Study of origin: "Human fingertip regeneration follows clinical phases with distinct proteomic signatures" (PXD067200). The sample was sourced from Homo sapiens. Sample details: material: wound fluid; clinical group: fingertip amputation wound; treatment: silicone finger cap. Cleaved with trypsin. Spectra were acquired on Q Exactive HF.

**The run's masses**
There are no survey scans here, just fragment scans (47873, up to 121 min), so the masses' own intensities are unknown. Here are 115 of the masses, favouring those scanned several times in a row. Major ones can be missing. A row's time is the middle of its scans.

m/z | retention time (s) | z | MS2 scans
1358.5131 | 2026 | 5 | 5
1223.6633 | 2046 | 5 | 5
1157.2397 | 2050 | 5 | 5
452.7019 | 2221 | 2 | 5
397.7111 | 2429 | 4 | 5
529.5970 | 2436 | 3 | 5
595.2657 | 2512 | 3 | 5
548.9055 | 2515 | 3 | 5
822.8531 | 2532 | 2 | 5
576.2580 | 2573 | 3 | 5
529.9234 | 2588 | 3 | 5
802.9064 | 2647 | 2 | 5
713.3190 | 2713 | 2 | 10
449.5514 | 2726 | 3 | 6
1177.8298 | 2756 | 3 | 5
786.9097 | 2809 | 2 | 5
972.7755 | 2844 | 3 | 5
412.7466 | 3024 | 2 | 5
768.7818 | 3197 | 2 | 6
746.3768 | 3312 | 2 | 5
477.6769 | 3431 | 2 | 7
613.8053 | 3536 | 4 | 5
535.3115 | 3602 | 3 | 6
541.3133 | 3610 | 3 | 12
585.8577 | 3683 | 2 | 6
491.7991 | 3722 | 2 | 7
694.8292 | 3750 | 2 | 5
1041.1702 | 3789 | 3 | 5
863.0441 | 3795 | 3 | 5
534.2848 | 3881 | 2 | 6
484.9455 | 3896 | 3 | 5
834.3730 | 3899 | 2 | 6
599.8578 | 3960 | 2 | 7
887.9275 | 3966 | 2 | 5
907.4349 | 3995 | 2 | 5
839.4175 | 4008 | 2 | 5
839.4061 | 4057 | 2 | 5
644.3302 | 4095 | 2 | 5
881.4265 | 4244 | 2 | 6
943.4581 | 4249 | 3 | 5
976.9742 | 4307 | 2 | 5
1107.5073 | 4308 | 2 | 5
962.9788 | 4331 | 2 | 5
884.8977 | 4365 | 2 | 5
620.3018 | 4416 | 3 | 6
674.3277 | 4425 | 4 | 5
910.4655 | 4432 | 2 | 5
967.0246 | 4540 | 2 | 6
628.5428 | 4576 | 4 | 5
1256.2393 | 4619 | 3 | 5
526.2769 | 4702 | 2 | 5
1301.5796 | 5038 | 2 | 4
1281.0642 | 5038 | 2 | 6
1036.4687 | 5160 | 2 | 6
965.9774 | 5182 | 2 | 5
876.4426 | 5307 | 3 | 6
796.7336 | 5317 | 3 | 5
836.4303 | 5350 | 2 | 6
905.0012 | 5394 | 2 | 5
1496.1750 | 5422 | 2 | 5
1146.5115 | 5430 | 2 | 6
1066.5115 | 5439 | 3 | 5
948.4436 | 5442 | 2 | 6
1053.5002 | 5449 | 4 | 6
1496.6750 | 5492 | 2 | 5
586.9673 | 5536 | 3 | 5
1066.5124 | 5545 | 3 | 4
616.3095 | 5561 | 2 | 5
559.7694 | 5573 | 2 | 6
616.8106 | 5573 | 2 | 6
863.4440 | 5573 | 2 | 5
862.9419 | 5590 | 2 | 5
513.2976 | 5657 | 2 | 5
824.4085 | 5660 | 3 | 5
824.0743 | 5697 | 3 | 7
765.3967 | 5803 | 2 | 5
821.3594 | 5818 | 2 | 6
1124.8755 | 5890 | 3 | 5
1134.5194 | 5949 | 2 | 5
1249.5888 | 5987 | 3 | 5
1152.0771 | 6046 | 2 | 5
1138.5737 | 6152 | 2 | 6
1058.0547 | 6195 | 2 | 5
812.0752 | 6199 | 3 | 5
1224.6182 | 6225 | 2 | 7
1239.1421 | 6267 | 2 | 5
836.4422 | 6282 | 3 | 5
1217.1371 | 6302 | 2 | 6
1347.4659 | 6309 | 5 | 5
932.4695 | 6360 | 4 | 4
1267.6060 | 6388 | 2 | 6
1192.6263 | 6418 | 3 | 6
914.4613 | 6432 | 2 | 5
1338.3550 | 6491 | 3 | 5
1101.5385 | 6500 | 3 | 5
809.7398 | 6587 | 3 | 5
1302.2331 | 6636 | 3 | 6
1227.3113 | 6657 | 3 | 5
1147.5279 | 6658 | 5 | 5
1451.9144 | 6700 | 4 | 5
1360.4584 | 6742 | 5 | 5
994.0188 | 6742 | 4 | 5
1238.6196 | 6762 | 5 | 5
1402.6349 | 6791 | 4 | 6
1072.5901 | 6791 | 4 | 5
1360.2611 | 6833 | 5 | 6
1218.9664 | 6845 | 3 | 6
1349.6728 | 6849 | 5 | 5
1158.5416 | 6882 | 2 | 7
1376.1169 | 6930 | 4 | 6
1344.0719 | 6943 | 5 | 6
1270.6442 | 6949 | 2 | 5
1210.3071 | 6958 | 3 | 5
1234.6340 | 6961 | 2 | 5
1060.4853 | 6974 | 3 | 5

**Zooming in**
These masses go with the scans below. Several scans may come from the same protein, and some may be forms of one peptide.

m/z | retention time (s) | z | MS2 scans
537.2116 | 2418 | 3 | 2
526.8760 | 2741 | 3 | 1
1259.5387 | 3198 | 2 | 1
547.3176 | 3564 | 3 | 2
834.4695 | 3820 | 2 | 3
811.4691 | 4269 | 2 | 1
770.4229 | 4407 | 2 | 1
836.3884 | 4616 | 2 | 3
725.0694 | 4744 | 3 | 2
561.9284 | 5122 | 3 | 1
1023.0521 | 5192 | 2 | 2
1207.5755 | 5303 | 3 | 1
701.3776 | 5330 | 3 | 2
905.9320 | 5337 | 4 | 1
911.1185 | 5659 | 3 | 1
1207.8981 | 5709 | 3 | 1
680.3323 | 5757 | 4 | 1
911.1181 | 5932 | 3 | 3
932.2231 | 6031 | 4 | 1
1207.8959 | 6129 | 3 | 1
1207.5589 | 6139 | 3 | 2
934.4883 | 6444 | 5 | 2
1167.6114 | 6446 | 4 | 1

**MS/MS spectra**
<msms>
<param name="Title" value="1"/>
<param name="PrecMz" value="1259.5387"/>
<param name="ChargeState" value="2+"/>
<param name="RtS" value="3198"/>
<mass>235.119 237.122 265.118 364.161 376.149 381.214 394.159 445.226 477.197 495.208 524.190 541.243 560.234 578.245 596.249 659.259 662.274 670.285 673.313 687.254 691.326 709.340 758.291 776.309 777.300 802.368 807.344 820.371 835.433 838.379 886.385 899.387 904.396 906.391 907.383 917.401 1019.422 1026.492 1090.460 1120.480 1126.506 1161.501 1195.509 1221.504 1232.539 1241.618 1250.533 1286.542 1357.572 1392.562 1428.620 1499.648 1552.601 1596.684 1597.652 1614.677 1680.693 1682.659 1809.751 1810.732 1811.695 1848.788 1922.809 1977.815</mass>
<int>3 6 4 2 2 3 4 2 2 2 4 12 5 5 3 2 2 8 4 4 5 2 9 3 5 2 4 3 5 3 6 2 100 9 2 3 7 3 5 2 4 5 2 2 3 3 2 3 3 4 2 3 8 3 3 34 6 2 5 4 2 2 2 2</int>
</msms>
Peptide call: TYETTLEKC[Carbamidomethyl]C[Carbamidomethyl]AAADPHEC[Carbamidomethyl]YAK
Reliability: confident, 99%
Not ruled out: none
Ions assigned: internal PH (235.119), a2+ (237.122), b2+ (265.118), internal PHE (364.161), b3-H2O+ (376.149), y3+ (381.214), b3+ (394.159), internal ETTL (445.226), b4-H2O+ (477.197), b4+ (495.208), internal PHEC[Carbamidomethyl] (524.190), y4+ (541.243), b5-H2O+ (578.245), b5+ (596.249), y5+ (670.285), internal PHEC[Carbamidomethyl]Y (687.254), b6-H2O+ (691.326), b6+ (709.340), internal PHEC[Carbamidomethyl]YA (758.291), y6+ (807.344), b7-H2O+ (820.371), b7+ (838.379), y7-H2O+ (886.385), y7+ (904.396), y8+ (1019.422), y9+ (1090.460), b9+ (1126.506), y10+ (1161.501), y11+ (1232.539), precursor-H2O++ (1250.533), b10+ (1286.542), b11+ (1357.572), y12+ (1392.562), b12+ (1428.620), b13+ (1499.648), y13+ (1552.601), b14-NH3+ (1597.652), b14+ (1614.677), y14+ (1680.693), b16+ (1848.788), y16+ (1922.809), b17+ (1977.815)

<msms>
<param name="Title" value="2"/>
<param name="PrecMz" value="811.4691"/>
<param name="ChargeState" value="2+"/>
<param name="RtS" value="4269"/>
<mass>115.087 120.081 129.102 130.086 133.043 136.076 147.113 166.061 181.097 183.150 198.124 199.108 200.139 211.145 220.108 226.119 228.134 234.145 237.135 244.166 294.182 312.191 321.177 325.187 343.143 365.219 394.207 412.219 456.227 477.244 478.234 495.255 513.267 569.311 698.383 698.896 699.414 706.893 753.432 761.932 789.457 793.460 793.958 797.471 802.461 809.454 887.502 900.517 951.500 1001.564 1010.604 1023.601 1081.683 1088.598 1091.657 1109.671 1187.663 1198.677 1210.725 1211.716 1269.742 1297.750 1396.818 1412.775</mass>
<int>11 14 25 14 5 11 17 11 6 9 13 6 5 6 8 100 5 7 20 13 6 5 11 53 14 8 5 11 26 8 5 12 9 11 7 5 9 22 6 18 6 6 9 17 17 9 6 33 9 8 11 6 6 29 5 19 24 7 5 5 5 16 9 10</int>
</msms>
Peptide call: no confident match

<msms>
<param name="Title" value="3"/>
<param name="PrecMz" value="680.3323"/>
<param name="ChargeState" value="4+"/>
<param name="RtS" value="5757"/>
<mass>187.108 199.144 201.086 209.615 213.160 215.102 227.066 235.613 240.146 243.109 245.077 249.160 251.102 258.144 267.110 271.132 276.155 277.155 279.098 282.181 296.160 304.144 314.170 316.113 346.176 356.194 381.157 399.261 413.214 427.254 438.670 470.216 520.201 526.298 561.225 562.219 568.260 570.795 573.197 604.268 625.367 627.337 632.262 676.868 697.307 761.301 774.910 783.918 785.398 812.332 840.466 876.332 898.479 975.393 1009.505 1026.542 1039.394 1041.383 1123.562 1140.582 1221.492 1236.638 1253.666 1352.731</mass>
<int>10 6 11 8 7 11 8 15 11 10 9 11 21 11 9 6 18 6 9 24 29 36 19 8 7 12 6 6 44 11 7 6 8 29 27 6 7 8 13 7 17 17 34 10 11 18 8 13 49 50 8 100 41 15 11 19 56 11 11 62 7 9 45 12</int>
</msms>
Peptide call: RM[Oxidation]PC[Carbamidomethyl]AEDYLS[Formyl]VVLNQLC[Carbamidomethyl]VLHEK
Reliability: fairly confident, 85%
Not ruled out: none
Ions assigned: internal S[Formyl]V-CO (187.108), internal VV (199.144), internal AE (201.086), internal VL (213.160), internal S[Formyl]V (215.102), internal ED-H2O (227.066), b2-CH4SO+ (240.146), internal NQ (243.109), internal ED (245.077), internal YL-CO (249.160), internal DY-CO (251.102), y2-H2O+ (258.144), internal HE (267.110), y2+ (276.155), internal YL (277.155), internal DY (279.098), internal S[Formyl]VV-H2O (296.160), b2+ (304.144), internal S[Formyl]VV (314.170), internal AED (316.113), internal LNQ (356.194), b6++ (381.157), y3+ (413.214), internal LS[Formyl]VV (427.254), b7++ (438.670), b8++ (520.201), y4+ (526.298), b4+ (561.225), y9++ (570.795), internal PC[Carbamidomethyl]AED (573.197), a5+ (604.268), y5+ (625.367), y10++ (627.337), b5+ (632.262), y11++ (676.868), b6-CH4SO+ (697.307), b6+ (761.301), y13-H2O++ (774.910), y13++ (783.918), y6+ (785.398), b7-CH4SO+ (812.332), y14++ (840.466), b7+ (876.332), y7+ (898.479), b8-CH4SO+ (975.393), y8-NH3+ (1009.505), y8+ (1026.542), b8+ (1039.394), y9-NH3+ (1123.562), y9+ (1140.582), y10-NH3+ (1236.638), y10+ (1253.666), y11+ (1352.731)

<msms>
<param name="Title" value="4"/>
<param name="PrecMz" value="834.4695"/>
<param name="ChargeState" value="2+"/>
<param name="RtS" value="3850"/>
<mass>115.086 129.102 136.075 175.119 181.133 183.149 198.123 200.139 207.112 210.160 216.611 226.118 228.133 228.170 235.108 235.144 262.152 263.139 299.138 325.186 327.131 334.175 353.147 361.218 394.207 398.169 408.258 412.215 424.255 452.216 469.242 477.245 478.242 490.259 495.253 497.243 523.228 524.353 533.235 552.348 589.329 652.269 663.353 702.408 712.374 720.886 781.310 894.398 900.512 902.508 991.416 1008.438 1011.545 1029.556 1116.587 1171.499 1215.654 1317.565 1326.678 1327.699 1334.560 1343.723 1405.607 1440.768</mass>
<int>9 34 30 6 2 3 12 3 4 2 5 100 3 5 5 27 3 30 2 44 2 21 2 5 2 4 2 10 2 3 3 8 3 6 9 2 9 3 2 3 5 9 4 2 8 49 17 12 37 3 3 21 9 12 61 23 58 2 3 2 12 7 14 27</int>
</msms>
Peptide call: KVPQVST[Formyl]PTLVEVSR
Reliability: fairly confident, 90%
Not ruled out: none
Ions assigned: y1+ (175.119), b2-H2O+ (210.160), b2+ (228.170), y2+ (262.152), internal VPQ (325.186), y3+ (361.218), internal PQVS (412.215), internal VPQV (424.255), y4+ (490.259), a5+ (524.353), b5+ (552.348), y5+ (589.329), y12-H2O++ (663.353), y6+ (702.408), y13-NH3++ (712.374), y13++ (720.886), y8+ (900.512), y9-H2O+ (1011.545), y9+ (1029.556), y10+ (1116.587), y11+ (1215.654), y12-NH3+ (1326.678), y12+ (1343.723), y13+ (1440.768)

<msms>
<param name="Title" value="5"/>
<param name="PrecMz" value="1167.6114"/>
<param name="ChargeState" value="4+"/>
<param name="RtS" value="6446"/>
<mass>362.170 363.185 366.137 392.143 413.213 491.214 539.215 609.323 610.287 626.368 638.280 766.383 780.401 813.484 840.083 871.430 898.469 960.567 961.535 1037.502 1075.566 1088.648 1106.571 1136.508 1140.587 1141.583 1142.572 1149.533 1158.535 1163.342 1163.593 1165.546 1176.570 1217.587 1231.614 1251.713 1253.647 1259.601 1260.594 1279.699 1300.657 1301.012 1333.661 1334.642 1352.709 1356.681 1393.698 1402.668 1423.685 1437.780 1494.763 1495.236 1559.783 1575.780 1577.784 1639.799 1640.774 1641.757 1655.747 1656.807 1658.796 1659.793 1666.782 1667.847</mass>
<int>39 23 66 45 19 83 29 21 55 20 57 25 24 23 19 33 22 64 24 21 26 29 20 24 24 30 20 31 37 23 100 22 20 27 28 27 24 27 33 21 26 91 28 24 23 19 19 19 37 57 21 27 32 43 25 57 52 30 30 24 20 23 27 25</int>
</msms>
Peptide call: VFDEFKPLVEEPQNLIK[Trimethyl]QNC[Carbamidomethyl]ELFEQLGEYKFQNALLVR
Reliability: doubtful, 35%
Not ruled out: none
Ions assigned: b3+ (362.170), internal FDE (392.143), b4+ (491.214), internal FDEF (539.215), a5+ (610.287), y10++ (626.368), b5+ (638.280), b6+ (766.383), y7+ (813.484), y8+ (960.567), b9+ (1075.566), y9+ (1088.648), precursor-NH3++++ (1163.342), precursor-NH3++++ isotope (1163.593), y10+ (1251.713), b21++ (1300.657), b11+ (1333.661), y12+ (1437.780), b24++ (1495.236)

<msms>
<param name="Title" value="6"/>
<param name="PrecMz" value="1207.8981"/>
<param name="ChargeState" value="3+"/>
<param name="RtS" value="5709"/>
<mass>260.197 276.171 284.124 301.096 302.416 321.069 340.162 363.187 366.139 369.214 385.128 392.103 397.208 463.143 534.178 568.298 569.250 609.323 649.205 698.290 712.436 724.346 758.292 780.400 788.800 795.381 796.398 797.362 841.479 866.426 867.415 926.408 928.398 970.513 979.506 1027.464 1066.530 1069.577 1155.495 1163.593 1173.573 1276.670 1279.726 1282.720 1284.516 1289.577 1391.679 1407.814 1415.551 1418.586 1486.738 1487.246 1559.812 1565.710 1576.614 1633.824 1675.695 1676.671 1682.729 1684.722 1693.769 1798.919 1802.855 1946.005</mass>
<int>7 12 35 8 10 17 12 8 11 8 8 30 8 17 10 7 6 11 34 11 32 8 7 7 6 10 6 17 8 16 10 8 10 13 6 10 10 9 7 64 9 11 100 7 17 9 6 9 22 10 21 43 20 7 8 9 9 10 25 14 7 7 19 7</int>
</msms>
Peptide call: C[Carbamidomethyl]C[Carbamidomethyl]AAADPHEC[Carbamidomethyl]YAK[Carbamyl]VFDEFKPLVEEPQNLIK
Reliability: doubtful, 35%
Not ruled out: none
Ions assigned: y2+ (260.197), internal ADP (284.124), b2+ (321.069), internal PQN (340.162), b3+ (392.103), b4+ (463.143), b5+ (534.178), internal PLVEE (568.298), b6+ (649.205), y6+ (712.436), internal PHEC[Carbamidomethyl]YA (758.292), y7+ (841.479), y8+ (970.513), y9+ (1069.577), y11+ (1279.726), y12+ (1407.814), y24++ (1487.246), b14+ (1676.671), y16+ (1946.005)

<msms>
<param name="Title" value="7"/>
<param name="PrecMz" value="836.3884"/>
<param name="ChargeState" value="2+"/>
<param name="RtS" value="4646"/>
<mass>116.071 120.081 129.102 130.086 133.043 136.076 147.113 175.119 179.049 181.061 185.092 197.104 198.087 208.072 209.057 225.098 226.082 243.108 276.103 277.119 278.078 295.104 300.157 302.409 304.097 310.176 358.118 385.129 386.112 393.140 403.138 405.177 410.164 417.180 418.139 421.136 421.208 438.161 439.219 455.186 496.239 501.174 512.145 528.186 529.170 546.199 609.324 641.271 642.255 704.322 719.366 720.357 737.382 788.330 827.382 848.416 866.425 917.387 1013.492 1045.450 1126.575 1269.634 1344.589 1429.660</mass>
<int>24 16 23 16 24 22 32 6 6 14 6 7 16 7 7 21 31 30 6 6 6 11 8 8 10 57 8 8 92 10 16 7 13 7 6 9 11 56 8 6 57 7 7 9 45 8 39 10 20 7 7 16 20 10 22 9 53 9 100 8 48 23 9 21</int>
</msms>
Peptide call: QNC[Carbamidomethyl]E[Methyl]LFEQLGEYK
Reliability: fairly confident, 90%
Not ruled out: none
Ions assigned: Imm-F (120.081), y1-H2O+ (129.102), y1-NH3+ (130.086), Imm-C(cam) (133.043), Imm-Y (136.076), y1+ (147.113), b2-H2O+ (225.098), b2-NH3+ (226.082), b2+ (243.108), internal C[Carbamidomethyl]E[Methyl]-CO (276.103), internal FE (277.119), internal LGE (300.157), internal C[Carbamidomethyl]E[Methyl] (304.097), y2+ (310.176), b3-H2O+ (385.129), b3-NH3+ (386.112), b3+ (403.138), internal FEQ (405.177), internal C[Carbamidomethyl]E[Methyl]L (417.180), internal NC[Carbamidomethyl]E[Methyl] (418.139), y3-H2O+ (421.208), y3+ (439.219), y4+ (496.239), b4-H2O+ (528.186), b4-NH3+ (529.170), b4+ (546.199), y5+ (609.324), b5-H2O+ (641.271), b5-NH3+ (642.255), y6-H2O+ (719.366), y6-NH3+ (720.357), y6+ (737.382), precursor-H2O++ (827.382), y7-H2O+ (848.416), y7+ (866.425), b7-H2O+ (917.387), y8+ (1013.492), y9+ (1126.575), y10+ (1269.634), b11-H2O+ (1344.589), y11+ (1429.660)

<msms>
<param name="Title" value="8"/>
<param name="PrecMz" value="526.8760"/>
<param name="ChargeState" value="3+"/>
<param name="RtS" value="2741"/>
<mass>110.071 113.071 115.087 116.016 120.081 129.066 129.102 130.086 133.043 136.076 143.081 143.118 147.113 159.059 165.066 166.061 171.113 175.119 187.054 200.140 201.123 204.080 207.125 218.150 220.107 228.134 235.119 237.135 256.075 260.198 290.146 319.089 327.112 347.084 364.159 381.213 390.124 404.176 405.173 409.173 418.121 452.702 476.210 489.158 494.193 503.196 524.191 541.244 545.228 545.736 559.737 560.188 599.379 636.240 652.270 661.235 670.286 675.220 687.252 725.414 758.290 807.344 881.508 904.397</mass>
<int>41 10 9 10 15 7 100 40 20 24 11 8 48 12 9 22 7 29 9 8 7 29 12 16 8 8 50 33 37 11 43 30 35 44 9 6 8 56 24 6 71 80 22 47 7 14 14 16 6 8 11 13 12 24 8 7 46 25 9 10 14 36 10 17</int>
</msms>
Compared with scan 1, this peptide measures about 939.46 Da lighter. Shared peaks include that scan's y3+, y4+, y5+, y6+ and y7+. Moved by the same mass: scan 1's b9+ to 187.054 (b1+ here), b10+ to 347.084 (b2+ here), b11+ to 418.121 (b3+ here), b12+ to 489.158 (b4+ here), b14+ to 675.220 (b6+ here).
Peptide call: [Delta:H(2)C(2)]-C[Carbamidomethyl]C[Carbamidomethyl]AAADPHEC[Carbamidomethyl]YAK
Reliability: fairly confident, 90%
Not ruled out: none
Ions assigned: Imm-H (110.071), internal AA-CO (115.087), y1-H2O+ (129.102), y1-NH3+ (130.086), Imm-C(cam) (133.043), Imm-Y (136.076), internal AA (143.081), y1+ (147.113), a1+ (159.059), b1+ (187.054), y2-H2O+ (200.140), y2-NH3+ (201.123), internal PH-CO (207.125), y2+ (218.150), internal PH (235.119), a2+ (319.089), b2+ (347.084), internal PHE (364.159), y3+ (381.213), a3+ (390.124), y6++ (404.176), b3+ (418.121), y7++ (452.702), b4+ (489.158), internal PHEC[Carbamidomethyl] (524.191), y4+ (541.244), y9++ (545.736), y5-H2O+ (652.270), y5+ (670.286), b6+ (675.220), internal PHEC[Carbamidomethyl]Y (687.252), internal PHEC[Carbamidomethyl]YA (758.290), y6+ (807.344), y7+ (904.397)

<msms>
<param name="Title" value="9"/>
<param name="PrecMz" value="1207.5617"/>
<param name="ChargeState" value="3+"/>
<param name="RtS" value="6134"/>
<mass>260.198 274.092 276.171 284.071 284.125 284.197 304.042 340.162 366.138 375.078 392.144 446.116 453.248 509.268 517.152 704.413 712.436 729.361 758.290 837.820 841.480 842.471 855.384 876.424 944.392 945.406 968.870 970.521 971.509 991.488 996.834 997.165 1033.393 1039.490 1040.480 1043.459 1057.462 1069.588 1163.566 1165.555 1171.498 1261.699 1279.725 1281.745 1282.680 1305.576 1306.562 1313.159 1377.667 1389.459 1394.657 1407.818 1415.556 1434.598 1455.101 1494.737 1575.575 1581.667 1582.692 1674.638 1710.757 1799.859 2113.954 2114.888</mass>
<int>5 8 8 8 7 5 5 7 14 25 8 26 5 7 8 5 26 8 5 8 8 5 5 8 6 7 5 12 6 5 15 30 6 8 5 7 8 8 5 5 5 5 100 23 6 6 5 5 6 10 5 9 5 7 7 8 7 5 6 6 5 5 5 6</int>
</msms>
Peptide call: C[Carbamidomethyl]C[Carbamidomethyl]AAADPHEC[Carbamidomethyl]YAK[Acetyl]VFDEFKPLVEEPQNLIK
Reliability: doubtful, 30%
Not ruled out: none
Ions assigned: y2+ (260.198), internal ADP (284.125), internal PQN (340.162), internal FDE (392.144), internal PQNL (453.248), y12++ (704.413), y6+ (712.436), internal PHEC[Carbamidomethyl]YA (758.290), y7+ (841.480), y14++ (842.471), y8+ (970.521), y9+ (1069.588), b19++ (1171.498), y11+ (1279.725), y12+ (1407.818)

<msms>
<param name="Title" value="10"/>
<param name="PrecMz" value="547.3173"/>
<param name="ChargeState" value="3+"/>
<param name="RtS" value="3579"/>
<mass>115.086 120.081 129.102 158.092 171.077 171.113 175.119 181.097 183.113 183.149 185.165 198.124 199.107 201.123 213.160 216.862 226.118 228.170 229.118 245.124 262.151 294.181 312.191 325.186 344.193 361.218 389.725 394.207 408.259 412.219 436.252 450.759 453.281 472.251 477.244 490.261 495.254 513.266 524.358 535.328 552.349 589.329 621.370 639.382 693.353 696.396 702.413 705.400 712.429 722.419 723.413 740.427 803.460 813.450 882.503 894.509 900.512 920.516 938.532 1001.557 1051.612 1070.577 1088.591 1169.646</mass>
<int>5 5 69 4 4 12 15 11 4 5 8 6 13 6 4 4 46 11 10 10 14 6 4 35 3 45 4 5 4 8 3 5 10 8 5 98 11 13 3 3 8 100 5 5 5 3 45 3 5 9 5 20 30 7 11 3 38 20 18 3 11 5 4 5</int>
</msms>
Relative to scan 4, this peptide measures about 27.99 Da lighter. Recurring here: scan 4's b5+, y1+, y2+, y3+, y4+, y5+, y6+ and y8+. Shifted by that mass: scan 4's y9+ to 1001.557, y10+ to 1088.591.
Peptide call: KVPQVSTPTLVEVSR
Reliability: confident, 99%
Not ruled out: none
Ions assigned: y1-NH3+ (158.092), internal TP-CO (171.113), y1+ (175.119), internal TP-H2O (181.097), internal LV-CO (185.165), internal PQ-CO (198.124), internal TP (199.107), internal VE-CO (201.123), internal LV (213.160), internal PQ (226.118), b2+ (228.170), internal VE (229.118), y2-NH3+ (245.124), y2+ (262.151), internal PTL-H2O (294.181), internal PTL (312.191), internal VPQ (325.186), y3-NH3+ (344.193), y3+ (361.218), internal PQVS (412.219), b4-NH3+ (436.252), y8++ (450.759), b4+ (453.281), y4-H2O+ (472.251), y4+ (490.261), internal PQVST (513.266), a5+ (524.358), b5-NH3+ (535.328), b5+ (552.349), y5+ (589.329), b6-H2O+ (621.370), b6+ (639.382), y6+ (702.413), a7+ (712.429), b7-H2O+ (722.419), b7+ (740.427), y7+ (803.460), y8-H2O+ (882.503), y8+ (900.512), b9-H2O+ (920.516), b9+ (938.532), y9+ (1001.557), b10+ (1051.612), y10-H2O+ (1070.577), y10+ (1088.591), y11-H2O+ (1169.646)

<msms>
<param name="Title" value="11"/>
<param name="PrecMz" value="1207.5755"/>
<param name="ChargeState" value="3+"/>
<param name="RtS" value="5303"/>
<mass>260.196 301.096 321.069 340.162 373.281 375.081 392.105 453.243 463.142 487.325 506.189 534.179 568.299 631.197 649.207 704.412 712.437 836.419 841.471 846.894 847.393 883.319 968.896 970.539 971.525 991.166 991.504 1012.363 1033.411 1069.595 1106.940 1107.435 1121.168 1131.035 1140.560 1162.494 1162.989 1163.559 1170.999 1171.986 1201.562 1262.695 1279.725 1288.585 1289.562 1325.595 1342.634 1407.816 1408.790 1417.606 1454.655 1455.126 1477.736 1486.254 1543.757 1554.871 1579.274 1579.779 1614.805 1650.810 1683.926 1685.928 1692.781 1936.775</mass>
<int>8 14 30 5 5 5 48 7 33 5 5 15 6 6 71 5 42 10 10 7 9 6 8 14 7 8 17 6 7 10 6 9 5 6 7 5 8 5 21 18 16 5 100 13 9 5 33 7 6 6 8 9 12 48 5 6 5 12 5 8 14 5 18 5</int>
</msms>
Peptide call: C[Carbamidomethyl]C[Carbamidomethyl]AAADPHEC[Carbamidomethyl]YAK[Trimethyl]VFDEFKPLVEEPQNLIK
Reliability: leaning, 80%
Not ruled out: none
Ions assigned: y2+ (260.196), b2+ (321.069), internal PQN (340.162), y3+ (373.281), b3+ (392.105), internal PQNL (453.243), b4+ (463.142), y4+ (487.325), b5+ (534.179), internal PLVEE (568.299), b6-H2O+ (631.197), b6+ (649.207), y12++ (704.412), y6+ (712.437), y7+ (841.471), b8+ (883.319), b9+ (1012.363), y9+ (1069.595), b19-H2O++ (1162.494), b19-NH3++ (1162.989), precursor-H2O+++ (1201.562), y11-NH3+ (1262.695), y11+ (1279.725), y12+ (1407.816), b24++ (1455.126), y24-H2O++ (1477.736), y13+ (1554.871), y26++ (1579.779), y28++ (1650.810), y14+ (1683.926)

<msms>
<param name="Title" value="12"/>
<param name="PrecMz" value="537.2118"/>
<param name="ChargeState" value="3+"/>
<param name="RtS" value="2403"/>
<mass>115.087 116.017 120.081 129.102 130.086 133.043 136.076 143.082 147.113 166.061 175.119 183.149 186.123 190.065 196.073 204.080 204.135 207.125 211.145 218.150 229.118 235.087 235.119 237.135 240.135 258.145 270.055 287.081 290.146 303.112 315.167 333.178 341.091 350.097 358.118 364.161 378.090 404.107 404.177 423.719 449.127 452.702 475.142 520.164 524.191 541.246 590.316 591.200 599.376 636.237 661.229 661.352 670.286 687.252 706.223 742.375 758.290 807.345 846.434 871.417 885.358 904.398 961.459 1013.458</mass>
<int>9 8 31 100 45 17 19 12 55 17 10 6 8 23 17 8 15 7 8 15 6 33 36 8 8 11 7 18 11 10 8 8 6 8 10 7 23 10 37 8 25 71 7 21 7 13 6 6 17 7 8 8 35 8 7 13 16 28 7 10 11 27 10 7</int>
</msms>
Against scan 8, the neutral mass is about 31.01 Da heavier. The peaks in common include scan 8's y1+, y2+, y4+, y5+, y6+, y6++, y7+ and y7++. Shifted by that mass: that scan's b2+ to 378.090, b3+ to 449.127, b4+ to 520.164, b6+ to 706.223.
Peptide call: [Carbamidomethyl]-C[Carbamidomethyl]C[Carbamidomethyl]AAADPHEC[Carbamidomethyl]YAK
Reliability: fairly confident, 90%
Not ruled out: none
Ions assigned: internal AA-CO (115.087), y1-H2O+ (129.102), y1-NH3+ (130.086), Imm-C(cam) (133.043), Imm-Y (136.076), internal AA (143.082), y1+ (147.113), a1+ (190.065), internal PH-CO (207.125), y2+ (218.150), internal PH (235.119), internal C[Carbamidomethyl]AA (303.112), a2+ (350.097), internal PHE (364.161), b2+ (378.090), y6++ (404.177), b3+ (449.127), y7++ (452.702), b4+ (520.164), internal PHEC[Carbamidomethyl] (524.191), y4+ (541.246), b5+ (591.200), y5+ (670.286), internal PHEC[Carbamidomethyl]Y (687.252), b6+ (706.223), internal PHEC[Carbamidomethyl]YA (758.290), y6+ (807.345), y7+ (904.398)

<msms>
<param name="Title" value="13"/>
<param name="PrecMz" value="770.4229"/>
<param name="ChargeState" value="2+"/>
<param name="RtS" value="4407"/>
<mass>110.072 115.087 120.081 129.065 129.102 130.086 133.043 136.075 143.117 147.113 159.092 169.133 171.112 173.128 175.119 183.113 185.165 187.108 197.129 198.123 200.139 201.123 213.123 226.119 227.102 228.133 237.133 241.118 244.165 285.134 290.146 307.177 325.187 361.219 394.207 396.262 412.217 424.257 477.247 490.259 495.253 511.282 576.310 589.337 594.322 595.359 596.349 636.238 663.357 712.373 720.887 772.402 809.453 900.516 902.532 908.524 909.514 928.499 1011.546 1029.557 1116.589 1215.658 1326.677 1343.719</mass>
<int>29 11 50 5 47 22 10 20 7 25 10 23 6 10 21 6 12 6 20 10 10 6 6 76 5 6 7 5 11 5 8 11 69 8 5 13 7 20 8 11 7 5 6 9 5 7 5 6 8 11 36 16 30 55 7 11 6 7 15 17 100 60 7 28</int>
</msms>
Compared with scan 4, this peptide measures about 128.09 Da lighter. The peaks in common include that scan's y4+, y5+, y8+, y9+, y10+, y11+, y12+ and y13++. Moved by the same mass: that scan's b5+ to 424.257 (b4+ here).
Peptide call: VPQVST[Formyl]PTLVEVSR
Reliability: fairly confident, 85%
Not ruled out: VPQVSTPT[Formyl]LVEVSR [doubtful, 5%]
Ions assigned for the leading candidate: a2+ (169.133), y1+ (175.119), internal VS (187.108), b2+ (197.129), internal PQ-CO (198.123), internal QV-CO (200.139), internal PQ (226.119), internal T[Formyl]P (227.102), internal QV (228.133), b3-H2O+ (307.177), b3+ (325.187), y3+ (361.219), a4+ (396.262), internal PQVS (412.217), b4+ (424.257), y4+ (490.259), b5+ (511.282), y5+ (589.337), y12-H2O++ (663.357), y13-NH3++ (712.373), y13++ (720.887), y8+ (900.516), y9-H2O+ (1011.546), y9+ (1029.557), y10+ (1116.589), y11+ (1215.658), y12-NH3+ (1326.677), y12+ (1343.719)

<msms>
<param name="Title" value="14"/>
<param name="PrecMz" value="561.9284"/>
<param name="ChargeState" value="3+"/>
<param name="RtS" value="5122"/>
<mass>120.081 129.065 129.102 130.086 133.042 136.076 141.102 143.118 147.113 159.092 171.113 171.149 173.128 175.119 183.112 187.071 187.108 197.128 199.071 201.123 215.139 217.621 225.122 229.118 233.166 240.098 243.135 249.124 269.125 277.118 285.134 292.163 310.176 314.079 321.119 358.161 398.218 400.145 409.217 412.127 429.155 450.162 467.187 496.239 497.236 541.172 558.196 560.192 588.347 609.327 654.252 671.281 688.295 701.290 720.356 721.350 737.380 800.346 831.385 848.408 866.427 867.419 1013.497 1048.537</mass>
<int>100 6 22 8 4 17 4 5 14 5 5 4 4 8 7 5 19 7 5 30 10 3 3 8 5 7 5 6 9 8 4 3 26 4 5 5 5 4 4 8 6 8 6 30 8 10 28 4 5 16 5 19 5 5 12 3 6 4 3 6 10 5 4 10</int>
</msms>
Relative to scan 7, this peptide measures about 12.00 Da heavier. Shared peaks include that scan's y1+, y2+, y4+, y5+, y6+, y7+ and y8+. Moved by the same mass: scan 7's b4+ to 558.196.
Peptide call: [Delta:H(2)C(2)]-QNC[Carbamidomethyl]ELFEQLGEYK
Reliability: fairly confident, 85%
Not ruled out: none
Ions assigned: Imm-F (120.081), y1-H2O+ (129.102), y1-NH3+ (130.086), Imm-C(cam) (133.042), Imm-Y (136.076), internal LG-CO (143.118), y1+ (147.113), internal LG (171.113), internal GE (187.071), internal EL-CO (215.139), internal EL-H2O (225.122), internal EL (243.135), internal FE-CO (249.124), b2+ (269.125), internal FE (277.118), y2-H2O+ (292.163), y2+ (310.176), b3-NH3+ (412.127), b3+ (429.155), y4+ (496.239), b4-NH3+ (541.172), b4+ (558.196), y5+ (609.327), b5-NH3+ (654.252), b5+ (671.281), y6-NH3+ (720.356), y6+ (737.380), b6-H2O+ (800.346), y7-H2O+ (848.408), y7+ (866.427), y8+ (1013.497)

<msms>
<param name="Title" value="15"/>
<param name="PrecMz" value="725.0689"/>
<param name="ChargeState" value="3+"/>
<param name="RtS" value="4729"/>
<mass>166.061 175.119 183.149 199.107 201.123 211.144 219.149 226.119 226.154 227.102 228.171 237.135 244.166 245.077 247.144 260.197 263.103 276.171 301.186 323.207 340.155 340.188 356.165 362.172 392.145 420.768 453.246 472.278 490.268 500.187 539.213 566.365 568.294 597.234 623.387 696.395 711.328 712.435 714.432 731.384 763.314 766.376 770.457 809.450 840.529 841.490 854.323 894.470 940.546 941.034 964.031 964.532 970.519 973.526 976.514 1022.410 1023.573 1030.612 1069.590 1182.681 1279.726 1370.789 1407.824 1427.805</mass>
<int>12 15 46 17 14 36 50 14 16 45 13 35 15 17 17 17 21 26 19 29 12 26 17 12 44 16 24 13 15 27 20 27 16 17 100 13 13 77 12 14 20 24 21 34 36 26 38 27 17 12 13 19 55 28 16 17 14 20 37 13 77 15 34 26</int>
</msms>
Peptide call: KVFDEFKPLVEEPQNLIK
Reliability: confident, 99%
Not ruled out: none
Ions assigned: b2-NH3+ (211.144), b2+ (228.171), y4++ (244.166), y2+ (260.197), internal VFD (362.172), internal FDE (392.145), internal PQNL (453.246), b4+ (490.268), internal FDEF (539.213), internal PLVEE (568.294), y6+ (712.435), b12++ (731.384), b6+ (766.376), y7+ (841.490), b7+ (894.470), y8+ (970.519), y16++ (973.526), y9+ (1069.590), y10+ (1182.681), y11+ (1279.726), y12+ (1407.824)

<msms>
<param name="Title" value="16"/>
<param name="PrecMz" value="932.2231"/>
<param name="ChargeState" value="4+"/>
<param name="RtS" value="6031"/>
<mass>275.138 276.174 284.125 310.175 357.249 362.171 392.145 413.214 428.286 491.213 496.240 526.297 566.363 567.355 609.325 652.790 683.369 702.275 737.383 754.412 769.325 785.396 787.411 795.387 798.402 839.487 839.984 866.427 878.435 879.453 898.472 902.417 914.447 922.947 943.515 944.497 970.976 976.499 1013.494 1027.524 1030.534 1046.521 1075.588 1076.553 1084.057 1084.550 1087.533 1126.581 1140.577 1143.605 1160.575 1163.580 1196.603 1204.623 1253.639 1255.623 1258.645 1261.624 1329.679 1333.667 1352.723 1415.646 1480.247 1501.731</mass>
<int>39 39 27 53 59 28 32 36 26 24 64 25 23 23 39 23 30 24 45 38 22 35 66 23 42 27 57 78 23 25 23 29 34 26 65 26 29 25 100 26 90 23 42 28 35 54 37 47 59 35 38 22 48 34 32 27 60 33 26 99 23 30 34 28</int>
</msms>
Against scan 14, the neutral mass is about 2042.10 Da heavier. Recurring here: that scan's y2+, y4+, y5+, y6+, y7+ and y8+.
Peptide call: VFDEFKPLVEEPQNLIK[Trimethyl]QNC[Carbamidomethyl]ELFEQLGEYK
Reliability: fairly confident, 85%
Not ruled out: none
Ions assigned: y2+ (310.175), b3+ (362.171), internal FDE (392.145), b4+ (491.213), y4+ (496.240), y5+ (609.325), y6+ (737.383), y19+++ (798.402), y7+ (866.427), y14++ (914.447), y15++ (970.976), b8+ (976.499), y8+ (1013.494), y16++ (1027.524), b9+ (1075.588), y17++ (1084.550), y9+ (1126.581), y28+++ (1160.575), b10+ (1204.623), y10+ (1255.623), y20++ (1261.624), b11+ (1333.667), y11+ (1415.646)

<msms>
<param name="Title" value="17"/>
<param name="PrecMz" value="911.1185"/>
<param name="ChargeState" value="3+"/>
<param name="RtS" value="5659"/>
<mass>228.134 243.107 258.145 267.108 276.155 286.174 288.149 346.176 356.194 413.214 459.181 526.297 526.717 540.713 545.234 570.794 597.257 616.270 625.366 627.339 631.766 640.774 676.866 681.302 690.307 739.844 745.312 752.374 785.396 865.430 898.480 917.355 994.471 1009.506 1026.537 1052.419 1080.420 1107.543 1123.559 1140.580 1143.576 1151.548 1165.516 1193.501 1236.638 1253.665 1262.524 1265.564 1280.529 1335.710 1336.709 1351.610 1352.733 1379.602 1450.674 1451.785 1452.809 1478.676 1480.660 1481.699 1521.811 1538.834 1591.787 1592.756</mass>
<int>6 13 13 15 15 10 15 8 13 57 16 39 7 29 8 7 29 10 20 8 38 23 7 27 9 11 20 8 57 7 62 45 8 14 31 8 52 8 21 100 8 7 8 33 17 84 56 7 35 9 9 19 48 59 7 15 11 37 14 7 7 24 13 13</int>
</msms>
Relative to scan 3, the neutral mass is about 13.03 Da heavier. Recurring here: scan 3's y7+, y8+, y9+, y9++, y10+, y10++, y11+ and y11++.
Peptide call: RMPC[Carbamidomethyl]AED[Carbamidomethyl]YLSVVLNQLC[Carbamidomethyl]VLHEK
Reliability: fairly confident, 90%
Not ruled out: none
Ions assigned: internal LN (228.134), internal NQ (243.107), y2-H2O+ (258.145), internal HE (267.108), y2+ (276.155), internal SVV (286.174), b2+ (288.149), internal LNQ (356.194), y3+ (413.214), b7++ (459.181), y4+ (526.297), b8++ (540.713), b4+ (545.234), y9++ (570.794), b9++ (597.257), b5+ (616.270), y5+ (625.366), y10++ (627.339), b10-H2O++ (631.766), b10++ (640.774), y11++ (676.866), b11-H2O++ (681.302), b11++ (690.307), b12++ (739.844), b6+ (745.312), y6+ (785.396), y7+ (898.480), b7+ (917.355), y8-NH3+ (1009.506), y8+ (1026.537), b8+ (1080.420), y9-NH3+ (1123.559), y9+ (1140.580), b19-NH3++ (1151.548), a9+ (1165.516), b9+ (1193.501), y10-NH3+ (1236.638), y10+ (1253.665), b10-H2O+ (1262.524), b10+ (1280.529), y11-NH3+ (1335.710), y11-NH3+ isotope (1336.709), a11+ (1351.610), y11+ (1352.733), b11+ (1379.602), a12+ (1450.674), b12+ (1478.676), y13-NH3+ (1521.811), y13+ (1538.834)

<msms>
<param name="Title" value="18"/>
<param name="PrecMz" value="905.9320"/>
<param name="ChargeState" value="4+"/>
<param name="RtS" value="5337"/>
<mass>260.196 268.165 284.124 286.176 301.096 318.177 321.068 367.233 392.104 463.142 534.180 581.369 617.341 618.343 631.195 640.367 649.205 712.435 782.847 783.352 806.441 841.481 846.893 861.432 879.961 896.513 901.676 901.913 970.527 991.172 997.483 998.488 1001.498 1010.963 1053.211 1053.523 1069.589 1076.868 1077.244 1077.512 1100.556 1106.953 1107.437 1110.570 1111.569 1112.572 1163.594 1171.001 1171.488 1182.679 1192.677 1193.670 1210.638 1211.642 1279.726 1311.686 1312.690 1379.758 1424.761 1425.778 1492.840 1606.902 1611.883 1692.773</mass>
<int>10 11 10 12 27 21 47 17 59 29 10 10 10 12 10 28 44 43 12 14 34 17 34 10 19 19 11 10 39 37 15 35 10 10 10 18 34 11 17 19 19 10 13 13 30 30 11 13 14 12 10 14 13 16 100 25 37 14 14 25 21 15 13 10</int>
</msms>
Peptide call: C[Carbamidomethyl]C[Carbamidomethyl]AAADPHEC[Carbamidomethyl]YAK[Trimethyl]VFDEFKPLVEEPQNLIK
Reliability: doubtful, 20%
Not ruled out: C[Carbamidomethyl]C[Carbamidomethyl]AAADPHEC[Carbamidomethyl]YAKVFDEFK[Trimethyl]PLVEEPQNLIK [doubtful, 15%]
Ions assigned for the leading candidate: y2+ (260.196), internal ADP (284.124), b2+ (321.068), b3+ (392.104), b4+ (463.142), b5+ (534.180), b6-H2O+ (631.195), y11++ (640.367), b6+ (649.205), y6+ (712.435), y7+ (841.481), precursor-NH3++++ (901.676), y8+ (970.527), y26+++ (1053.523), y9+ (1069.589), y10+ (1182.679), y11+ (1279.726)

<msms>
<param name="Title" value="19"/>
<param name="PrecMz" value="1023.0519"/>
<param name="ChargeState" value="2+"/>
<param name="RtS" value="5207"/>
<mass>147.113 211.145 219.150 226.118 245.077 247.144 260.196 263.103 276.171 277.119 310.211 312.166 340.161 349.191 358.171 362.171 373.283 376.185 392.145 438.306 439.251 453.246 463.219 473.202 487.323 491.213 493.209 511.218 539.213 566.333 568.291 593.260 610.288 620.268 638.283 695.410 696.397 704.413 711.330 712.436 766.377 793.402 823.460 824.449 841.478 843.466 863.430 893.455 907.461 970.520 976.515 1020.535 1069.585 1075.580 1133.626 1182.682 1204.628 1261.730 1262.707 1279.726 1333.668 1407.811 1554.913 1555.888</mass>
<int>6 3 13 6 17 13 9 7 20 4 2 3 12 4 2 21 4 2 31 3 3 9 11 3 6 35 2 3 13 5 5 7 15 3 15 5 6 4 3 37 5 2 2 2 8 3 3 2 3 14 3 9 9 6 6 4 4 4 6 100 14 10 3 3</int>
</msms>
Relative to scan 15, this peptide measures about 128.10 Da lighter. The peaks in common include scan 15's y2+, y6+, y7+, y8+, y9+, y10+, y11+ and y12+. Shifted by that mass: scan 15's b4+ to 362.171 (b3+ here), b6+ to 638.283 (b5+ here), b7+ to 766.377 (b6+ here).
Peptide call: VFDEFKPLVEEPQNLIK
Reliability: confident, 99%
Not ruled out: none
Ions assigned: y1+ (147.113), internal PL (211.145), a2+ (219.150), internal PQ (226.118), internal DE (245.077), b2+ (247.144), y2+ (260.196), internal FD (263.103), internal FK (276.171), internal EF (277.119), internal PLV (310.211), internal PQN (340.161), b3+ (362.171), y3+ (373.283), internal FDE (392.145), internal KPLV (438.306), internal PQNL (453.246), a4+ (463.219), b4-H2O+ (473.202), y4+ (487.323), b4+ (491.213), internal FDEF (539.213), internal PQNLI (566.333), a5+ (610.288), b5-H2O+ (620.268), b5+ (638.283), y6-NH3+ (695.410), y12++ (704.413), y6+ (712.436), b6+ (766.377), y7-H2O+ (823.460), y7-NH3+ (824.449), y7+ (841.478), b7+ (863.430), b15++ (893.455), y8+ (970.520), b8+ (976.515), y9+ (1069.585), b9+ (1075.580), y10+ (1182.682), b10+ (1204.628), y11-NH3+ (1262.707), y11+ (1279.726), b11+ (1333.668), y12+ (1407.811)

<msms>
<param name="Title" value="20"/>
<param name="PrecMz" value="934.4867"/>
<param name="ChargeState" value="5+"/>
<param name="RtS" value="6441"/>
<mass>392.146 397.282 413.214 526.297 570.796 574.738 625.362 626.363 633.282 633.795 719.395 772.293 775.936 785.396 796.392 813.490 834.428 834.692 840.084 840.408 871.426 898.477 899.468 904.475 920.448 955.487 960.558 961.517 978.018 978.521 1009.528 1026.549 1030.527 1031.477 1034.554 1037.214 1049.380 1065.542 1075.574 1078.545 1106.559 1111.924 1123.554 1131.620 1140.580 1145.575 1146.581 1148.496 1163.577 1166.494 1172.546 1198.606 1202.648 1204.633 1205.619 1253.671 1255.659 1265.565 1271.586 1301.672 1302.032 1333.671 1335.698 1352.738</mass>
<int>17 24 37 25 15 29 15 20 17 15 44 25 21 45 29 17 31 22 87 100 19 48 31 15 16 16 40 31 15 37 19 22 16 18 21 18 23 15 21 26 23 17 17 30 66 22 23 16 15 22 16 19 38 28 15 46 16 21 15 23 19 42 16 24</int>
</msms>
Peptide call: VFDEFKPLVEEPQNLIK[Carbamyl]QNC[Carbamidomethyl]ELFEQLGEYKFQNALLVR
Reliability: doubtful, 35%
Not ruled out: none
Ions assigned: internal FDE (392.146), internal ALLV (397.282), y10++ (626.363), y12++ (719.395), y13++ (775.936), y7+ (813.490), y15++ (904.475), y8+ (960.558), y16++ (978.018), b17-H2O++ (1026.549), y17++ (1034.554), b9+ (1075.574), y29+++ (1198.606), b10+ (1204.633), y32+++ (1301.672), b11+ (1333.671)

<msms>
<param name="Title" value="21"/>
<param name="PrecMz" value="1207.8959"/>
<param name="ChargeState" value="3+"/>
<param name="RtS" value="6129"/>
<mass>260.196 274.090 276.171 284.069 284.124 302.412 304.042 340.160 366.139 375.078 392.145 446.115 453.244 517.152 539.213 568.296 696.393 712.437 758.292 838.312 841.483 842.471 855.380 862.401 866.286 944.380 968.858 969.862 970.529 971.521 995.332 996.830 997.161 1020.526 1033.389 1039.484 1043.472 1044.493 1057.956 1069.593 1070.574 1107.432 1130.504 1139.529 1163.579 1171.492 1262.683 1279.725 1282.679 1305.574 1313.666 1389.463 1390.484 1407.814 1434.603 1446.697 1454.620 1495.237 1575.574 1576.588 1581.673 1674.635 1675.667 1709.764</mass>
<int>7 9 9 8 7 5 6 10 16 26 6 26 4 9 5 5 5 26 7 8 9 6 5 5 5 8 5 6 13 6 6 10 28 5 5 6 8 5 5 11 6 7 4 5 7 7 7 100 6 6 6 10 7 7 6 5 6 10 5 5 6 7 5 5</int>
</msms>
Peptide call: C[Carbamidomethyl]C[Carbamidomethyl]AAADPHEC[Carbamidomethyl]YAK[Carbamyl]VFDEFKPLVEEPQNLIK
Reliability: doubtful, 30%
Not ruled out: none
Ions assigned: y2+ (260.196), internal ADP (284.124), internal PQN (340.160), internal FDE (392.145), internal PQNL (453.244), internal FDEF (539.213), internal PLVEE (568.296), y6+ (712.437), internal PHEC[Carbamidomethyl]YA (758.292), y7+ (841.483), y14++ (842.471), y8+ (970.529), y9+ (1069.593), y11-NH3+ (1262.683), y11+ (1279.725), y12+ (1407.814)

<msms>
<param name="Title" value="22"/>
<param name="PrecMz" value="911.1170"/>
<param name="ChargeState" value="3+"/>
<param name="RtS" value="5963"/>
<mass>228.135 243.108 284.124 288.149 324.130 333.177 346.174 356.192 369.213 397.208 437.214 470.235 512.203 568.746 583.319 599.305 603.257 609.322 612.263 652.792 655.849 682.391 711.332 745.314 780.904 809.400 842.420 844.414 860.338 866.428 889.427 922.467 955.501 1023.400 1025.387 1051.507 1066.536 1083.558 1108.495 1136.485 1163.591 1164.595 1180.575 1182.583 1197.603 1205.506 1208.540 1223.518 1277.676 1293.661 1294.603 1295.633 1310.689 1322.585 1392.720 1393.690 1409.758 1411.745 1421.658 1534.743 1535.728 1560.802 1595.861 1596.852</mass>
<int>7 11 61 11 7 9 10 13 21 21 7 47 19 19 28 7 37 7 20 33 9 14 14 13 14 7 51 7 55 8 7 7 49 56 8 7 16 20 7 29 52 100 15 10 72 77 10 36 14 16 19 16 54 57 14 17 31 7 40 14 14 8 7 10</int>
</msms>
Peptide call: RMPC[Carbamidomethyl]AEDYLSVVLNQLC[Carbamidomethyl]VLHE[Carbamidomethyl]K
Reliability: tentative, 50%
Not ruled out: RMPC[Carbamidomethyl]AEDYLSVVLNQLC[Carbamidomethyl]VLH[Carbamidomethyl]EK [doubtful, 20%]; RMPC[Carbamidomethyl]AEDYLSVVLNQLC[Carbamidomethyl]VLHEK[Carbamidomethyl] [doubtful, 5%]
Ions assigned for the leading candidate: internal LN (228.135), internal NQ (243.108), b2+ (288.149), internal HE[Carbamidomethyl] (324.130), y2+ (333.177), internal LNQ (356.192), internal LHE[Carbamidomethyl] (437.214), y3+ (470.235), b8++ (512.203), b9++ (568.746), y4+ (583.319), y9++ (599.305), b10-H2O++ (603.257), b10++ (612.263), b11-H2O++ (652.792), y10++ (655.849), y5+ (682.391), b12++ (711.332), b6+ (745.314), y6+ (842.420), b7+ (860.338), y7+ (955.501), b8+ (1023.400), y8-NH3+ (1066.536), y8+ (1083.558), a9+ (1108.495), b9+ (1136.485), y9-NH3+ (1180.575), y9+ (1197.603), b10-H2O+ (1205.506), b10+ (1223.518), y10-NH3+ (1293.661), y10+ (1310.689), b11+ (1322.585), y11-NH3+ (1392.720), y11+ (1409.758), b12+ (1421.658), b13+ (1534.743), y13+ (1595.861), y13+ isotope (1596.852)

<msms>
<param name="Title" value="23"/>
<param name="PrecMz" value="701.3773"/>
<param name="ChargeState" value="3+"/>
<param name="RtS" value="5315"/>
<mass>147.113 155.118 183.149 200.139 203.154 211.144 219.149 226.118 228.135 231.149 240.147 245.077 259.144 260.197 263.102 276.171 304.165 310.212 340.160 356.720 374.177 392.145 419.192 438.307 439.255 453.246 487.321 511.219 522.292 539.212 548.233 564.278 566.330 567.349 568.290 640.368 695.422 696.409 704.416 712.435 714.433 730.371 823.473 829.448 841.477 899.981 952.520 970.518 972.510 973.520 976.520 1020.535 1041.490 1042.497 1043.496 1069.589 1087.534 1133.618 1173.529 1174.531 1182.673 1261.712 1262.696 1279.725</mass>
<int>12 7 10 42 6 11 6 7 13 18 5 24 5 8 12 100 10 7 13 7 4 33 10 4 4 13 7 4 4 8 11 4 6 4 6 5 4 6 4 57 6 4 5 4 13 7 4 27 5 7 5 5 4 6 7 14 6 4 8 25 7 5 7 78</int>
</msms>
Relative to scan 19, this peptide measures about 57.02 Da heavier. Recurring here: that scan's y4+, y6+, y7+, y8+, y9+, y10+, y11+ and y12++. Shifted by that mass: that scan's b2+ to 304.165, b3+ to 419.192, b4+ to 548.233.
Peptide call: [Carbamidomethyl]-VFDEFKPLVEEPQNLIK
Reliability: fairly confident, 90%
Not ruled out: none
Ions assigned: y1+ (147.113), internal PL-CO (183.149), internal NL-CO (200.139), internal PL (211.144), internal PQ (226.118), internal NL (228.135), internal DE (245.077), y2+ (260.197), internal FD (263.102), a2+ (276.171), b2+ (304.165), internal PLV (310.212), internal PQN (340.160), y6++ (356.720), internal FDE (392.145), b3+ (419.192), internal KPLV (438.307), internal PLVE (439.255), internal PQNL (453.246), y4+ (487.321), internal FDEF (539.212), b4+ (548.233), internal PQNLI (566.330), y11++ (640.368), y12++ (704.416), y6+ (712.435), y7-H2O+ (823.473), y7+ (841.477), y15++ (899.981), y8+ (970.518), y16++ (973.520), y9+ (1069.589), y10+ (1182.673), y11-H2O+ (1261.712), y11-NH3+ (1262.696), y11+ (1279.725)

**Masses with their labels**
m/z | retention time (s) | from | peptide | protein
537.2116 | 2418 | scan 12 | [Carbamidomethyl]-C[Carbamidomethyl]C[Carbamidomethyl]AAADPHEC[Carbamidomethyl]YAK | ALB
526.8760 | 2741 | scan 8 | [Delta:H(2)C(2)]-C[Carbamidomethyl]C[Carbamidomethyl]AAADPHEC[Carbamidomethyl]YAK | ALB
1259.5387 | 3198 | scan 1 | TYETTLEKC[Carbamidomethyl]C[Carbamidomethyl]AAADPHEC[Carbamidomethyl]YAK | ALB
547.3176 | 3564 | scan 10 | KVPQVSTPTLVEVSR | ALB
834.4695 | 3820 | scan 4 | KVPQVST[Formyl]PTLVEVSR | ALB
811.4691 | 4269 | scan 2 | unknown | -
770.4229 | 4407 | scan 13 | VPQVST[Formyl]PTLVEVSR (site uncertain) | ALB
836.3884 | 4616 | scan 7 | QNC[Carbamidomethyl]E[Methyl]LFEQLGEYK | ALB
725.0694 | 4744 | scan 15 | KVFDEFKPLVEEPQNLIK | ALB
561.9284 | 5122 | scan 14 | [Delta:H(2)C(2)]-QNC[Carbamidomethyl]ELFEQLGEYK | ALB
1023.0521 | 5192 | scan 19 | VFDEFKPLVEEPQNLIK | ALB
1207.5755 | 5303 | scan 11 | C[Carbamidomethyl]C[Carbamidomethyl]AAADPHEC[Carbamidomethyl]YAK[Trimethyl]VFDEFKPLVEEPQNLIK (uncertain) | ALB, if the peptide is right
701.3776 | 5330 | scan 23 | [Carbamidomethyl]-VFDEFKPLVEEPQNLIK | ALB
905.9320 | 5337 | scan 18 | C[Carbamidomethyl]C[Carbamidomethyl]AAADPHEC[Carbamidomethyl]YAK[Trimethyl]VFDEFKPLVEEPQNLIK (only a guess) | ALB, if the peptide is right
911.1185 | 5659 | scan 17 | RMPC[Carbamidomethyl]AED[Carbamidomethyl]YLSVVLNQLC[Carbamidomethyl]VLHEK | ALB
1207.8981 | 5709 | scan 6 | C[Carbamidomethyl]C[Carbamidomethyl]AAADPHEC[Carbamidomethyl]YAK[Carbamyl]VFDEFKPLVEEPQNLIK (only a guess) | ALB, if the peptide is right
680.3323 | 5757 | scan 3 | RM[Oxidation]PC[Carbamidomethyl]AEDYLS[Formyl]VVLNQLC[Carbamidomethyl]VLHEK | ALB
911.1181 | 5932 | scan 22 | RMPC[Carbamidomethyl]AEDYLSVVLNQLC[Carbamidomethyl]VLHE[Carbamidomethyl]K (uncertain) | ALB, if the peptide is right
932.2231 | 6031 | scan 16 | VFDEFKPLVEEPQNLIK[Trimethyl]QNC[Carbamidomethyl]ELFEQLGEYK | ALB
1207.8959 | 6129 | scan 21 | C[Carbamidomethyl]C[Carbamidomethyl]AAADPHEC[Carbamidomethyl]YAK[Carbamyl]VFDEFKPLVEEPQNLIK (only a guess) | ALB, if the peptide is right
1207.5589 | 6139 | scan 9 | C[Carbamidomethyl]C[Carbamidomethyl]AAADPHEC[Carbamidomethyl]YAK[Acetyl]VFDEFKPLVEEPQNLIK (only a guess) | ALB, if the peptide is right
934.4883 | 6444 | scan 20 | VFDEFKPLVEEPQNLIK[Carbamyl]QNC[Carbamidomethyl]ELFEQLGEYKFQNALLVR (only a guess) | ALB, if the peptide is right
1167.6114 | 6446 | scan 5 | VFDEFKPLVEEPQNLIK[Trimethyl]QNC[Carbamidomethyl]ELFEQLGEYKFQNALLVR (only a guess) | ALB, if the peptide is right

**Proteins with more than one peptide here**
- Scans 1, 3, 4, 7, 8, 10, 12, 13, 14, 15, 16, 17, 19 and 23: 9 peptides of Albumin (ALB, P02768). These scans cover residues 376-426, 438-452 and 469-490 of its 609 residues. Scans 5, 6, 9, 11, 18, 20, 21 and 22 may belong here too.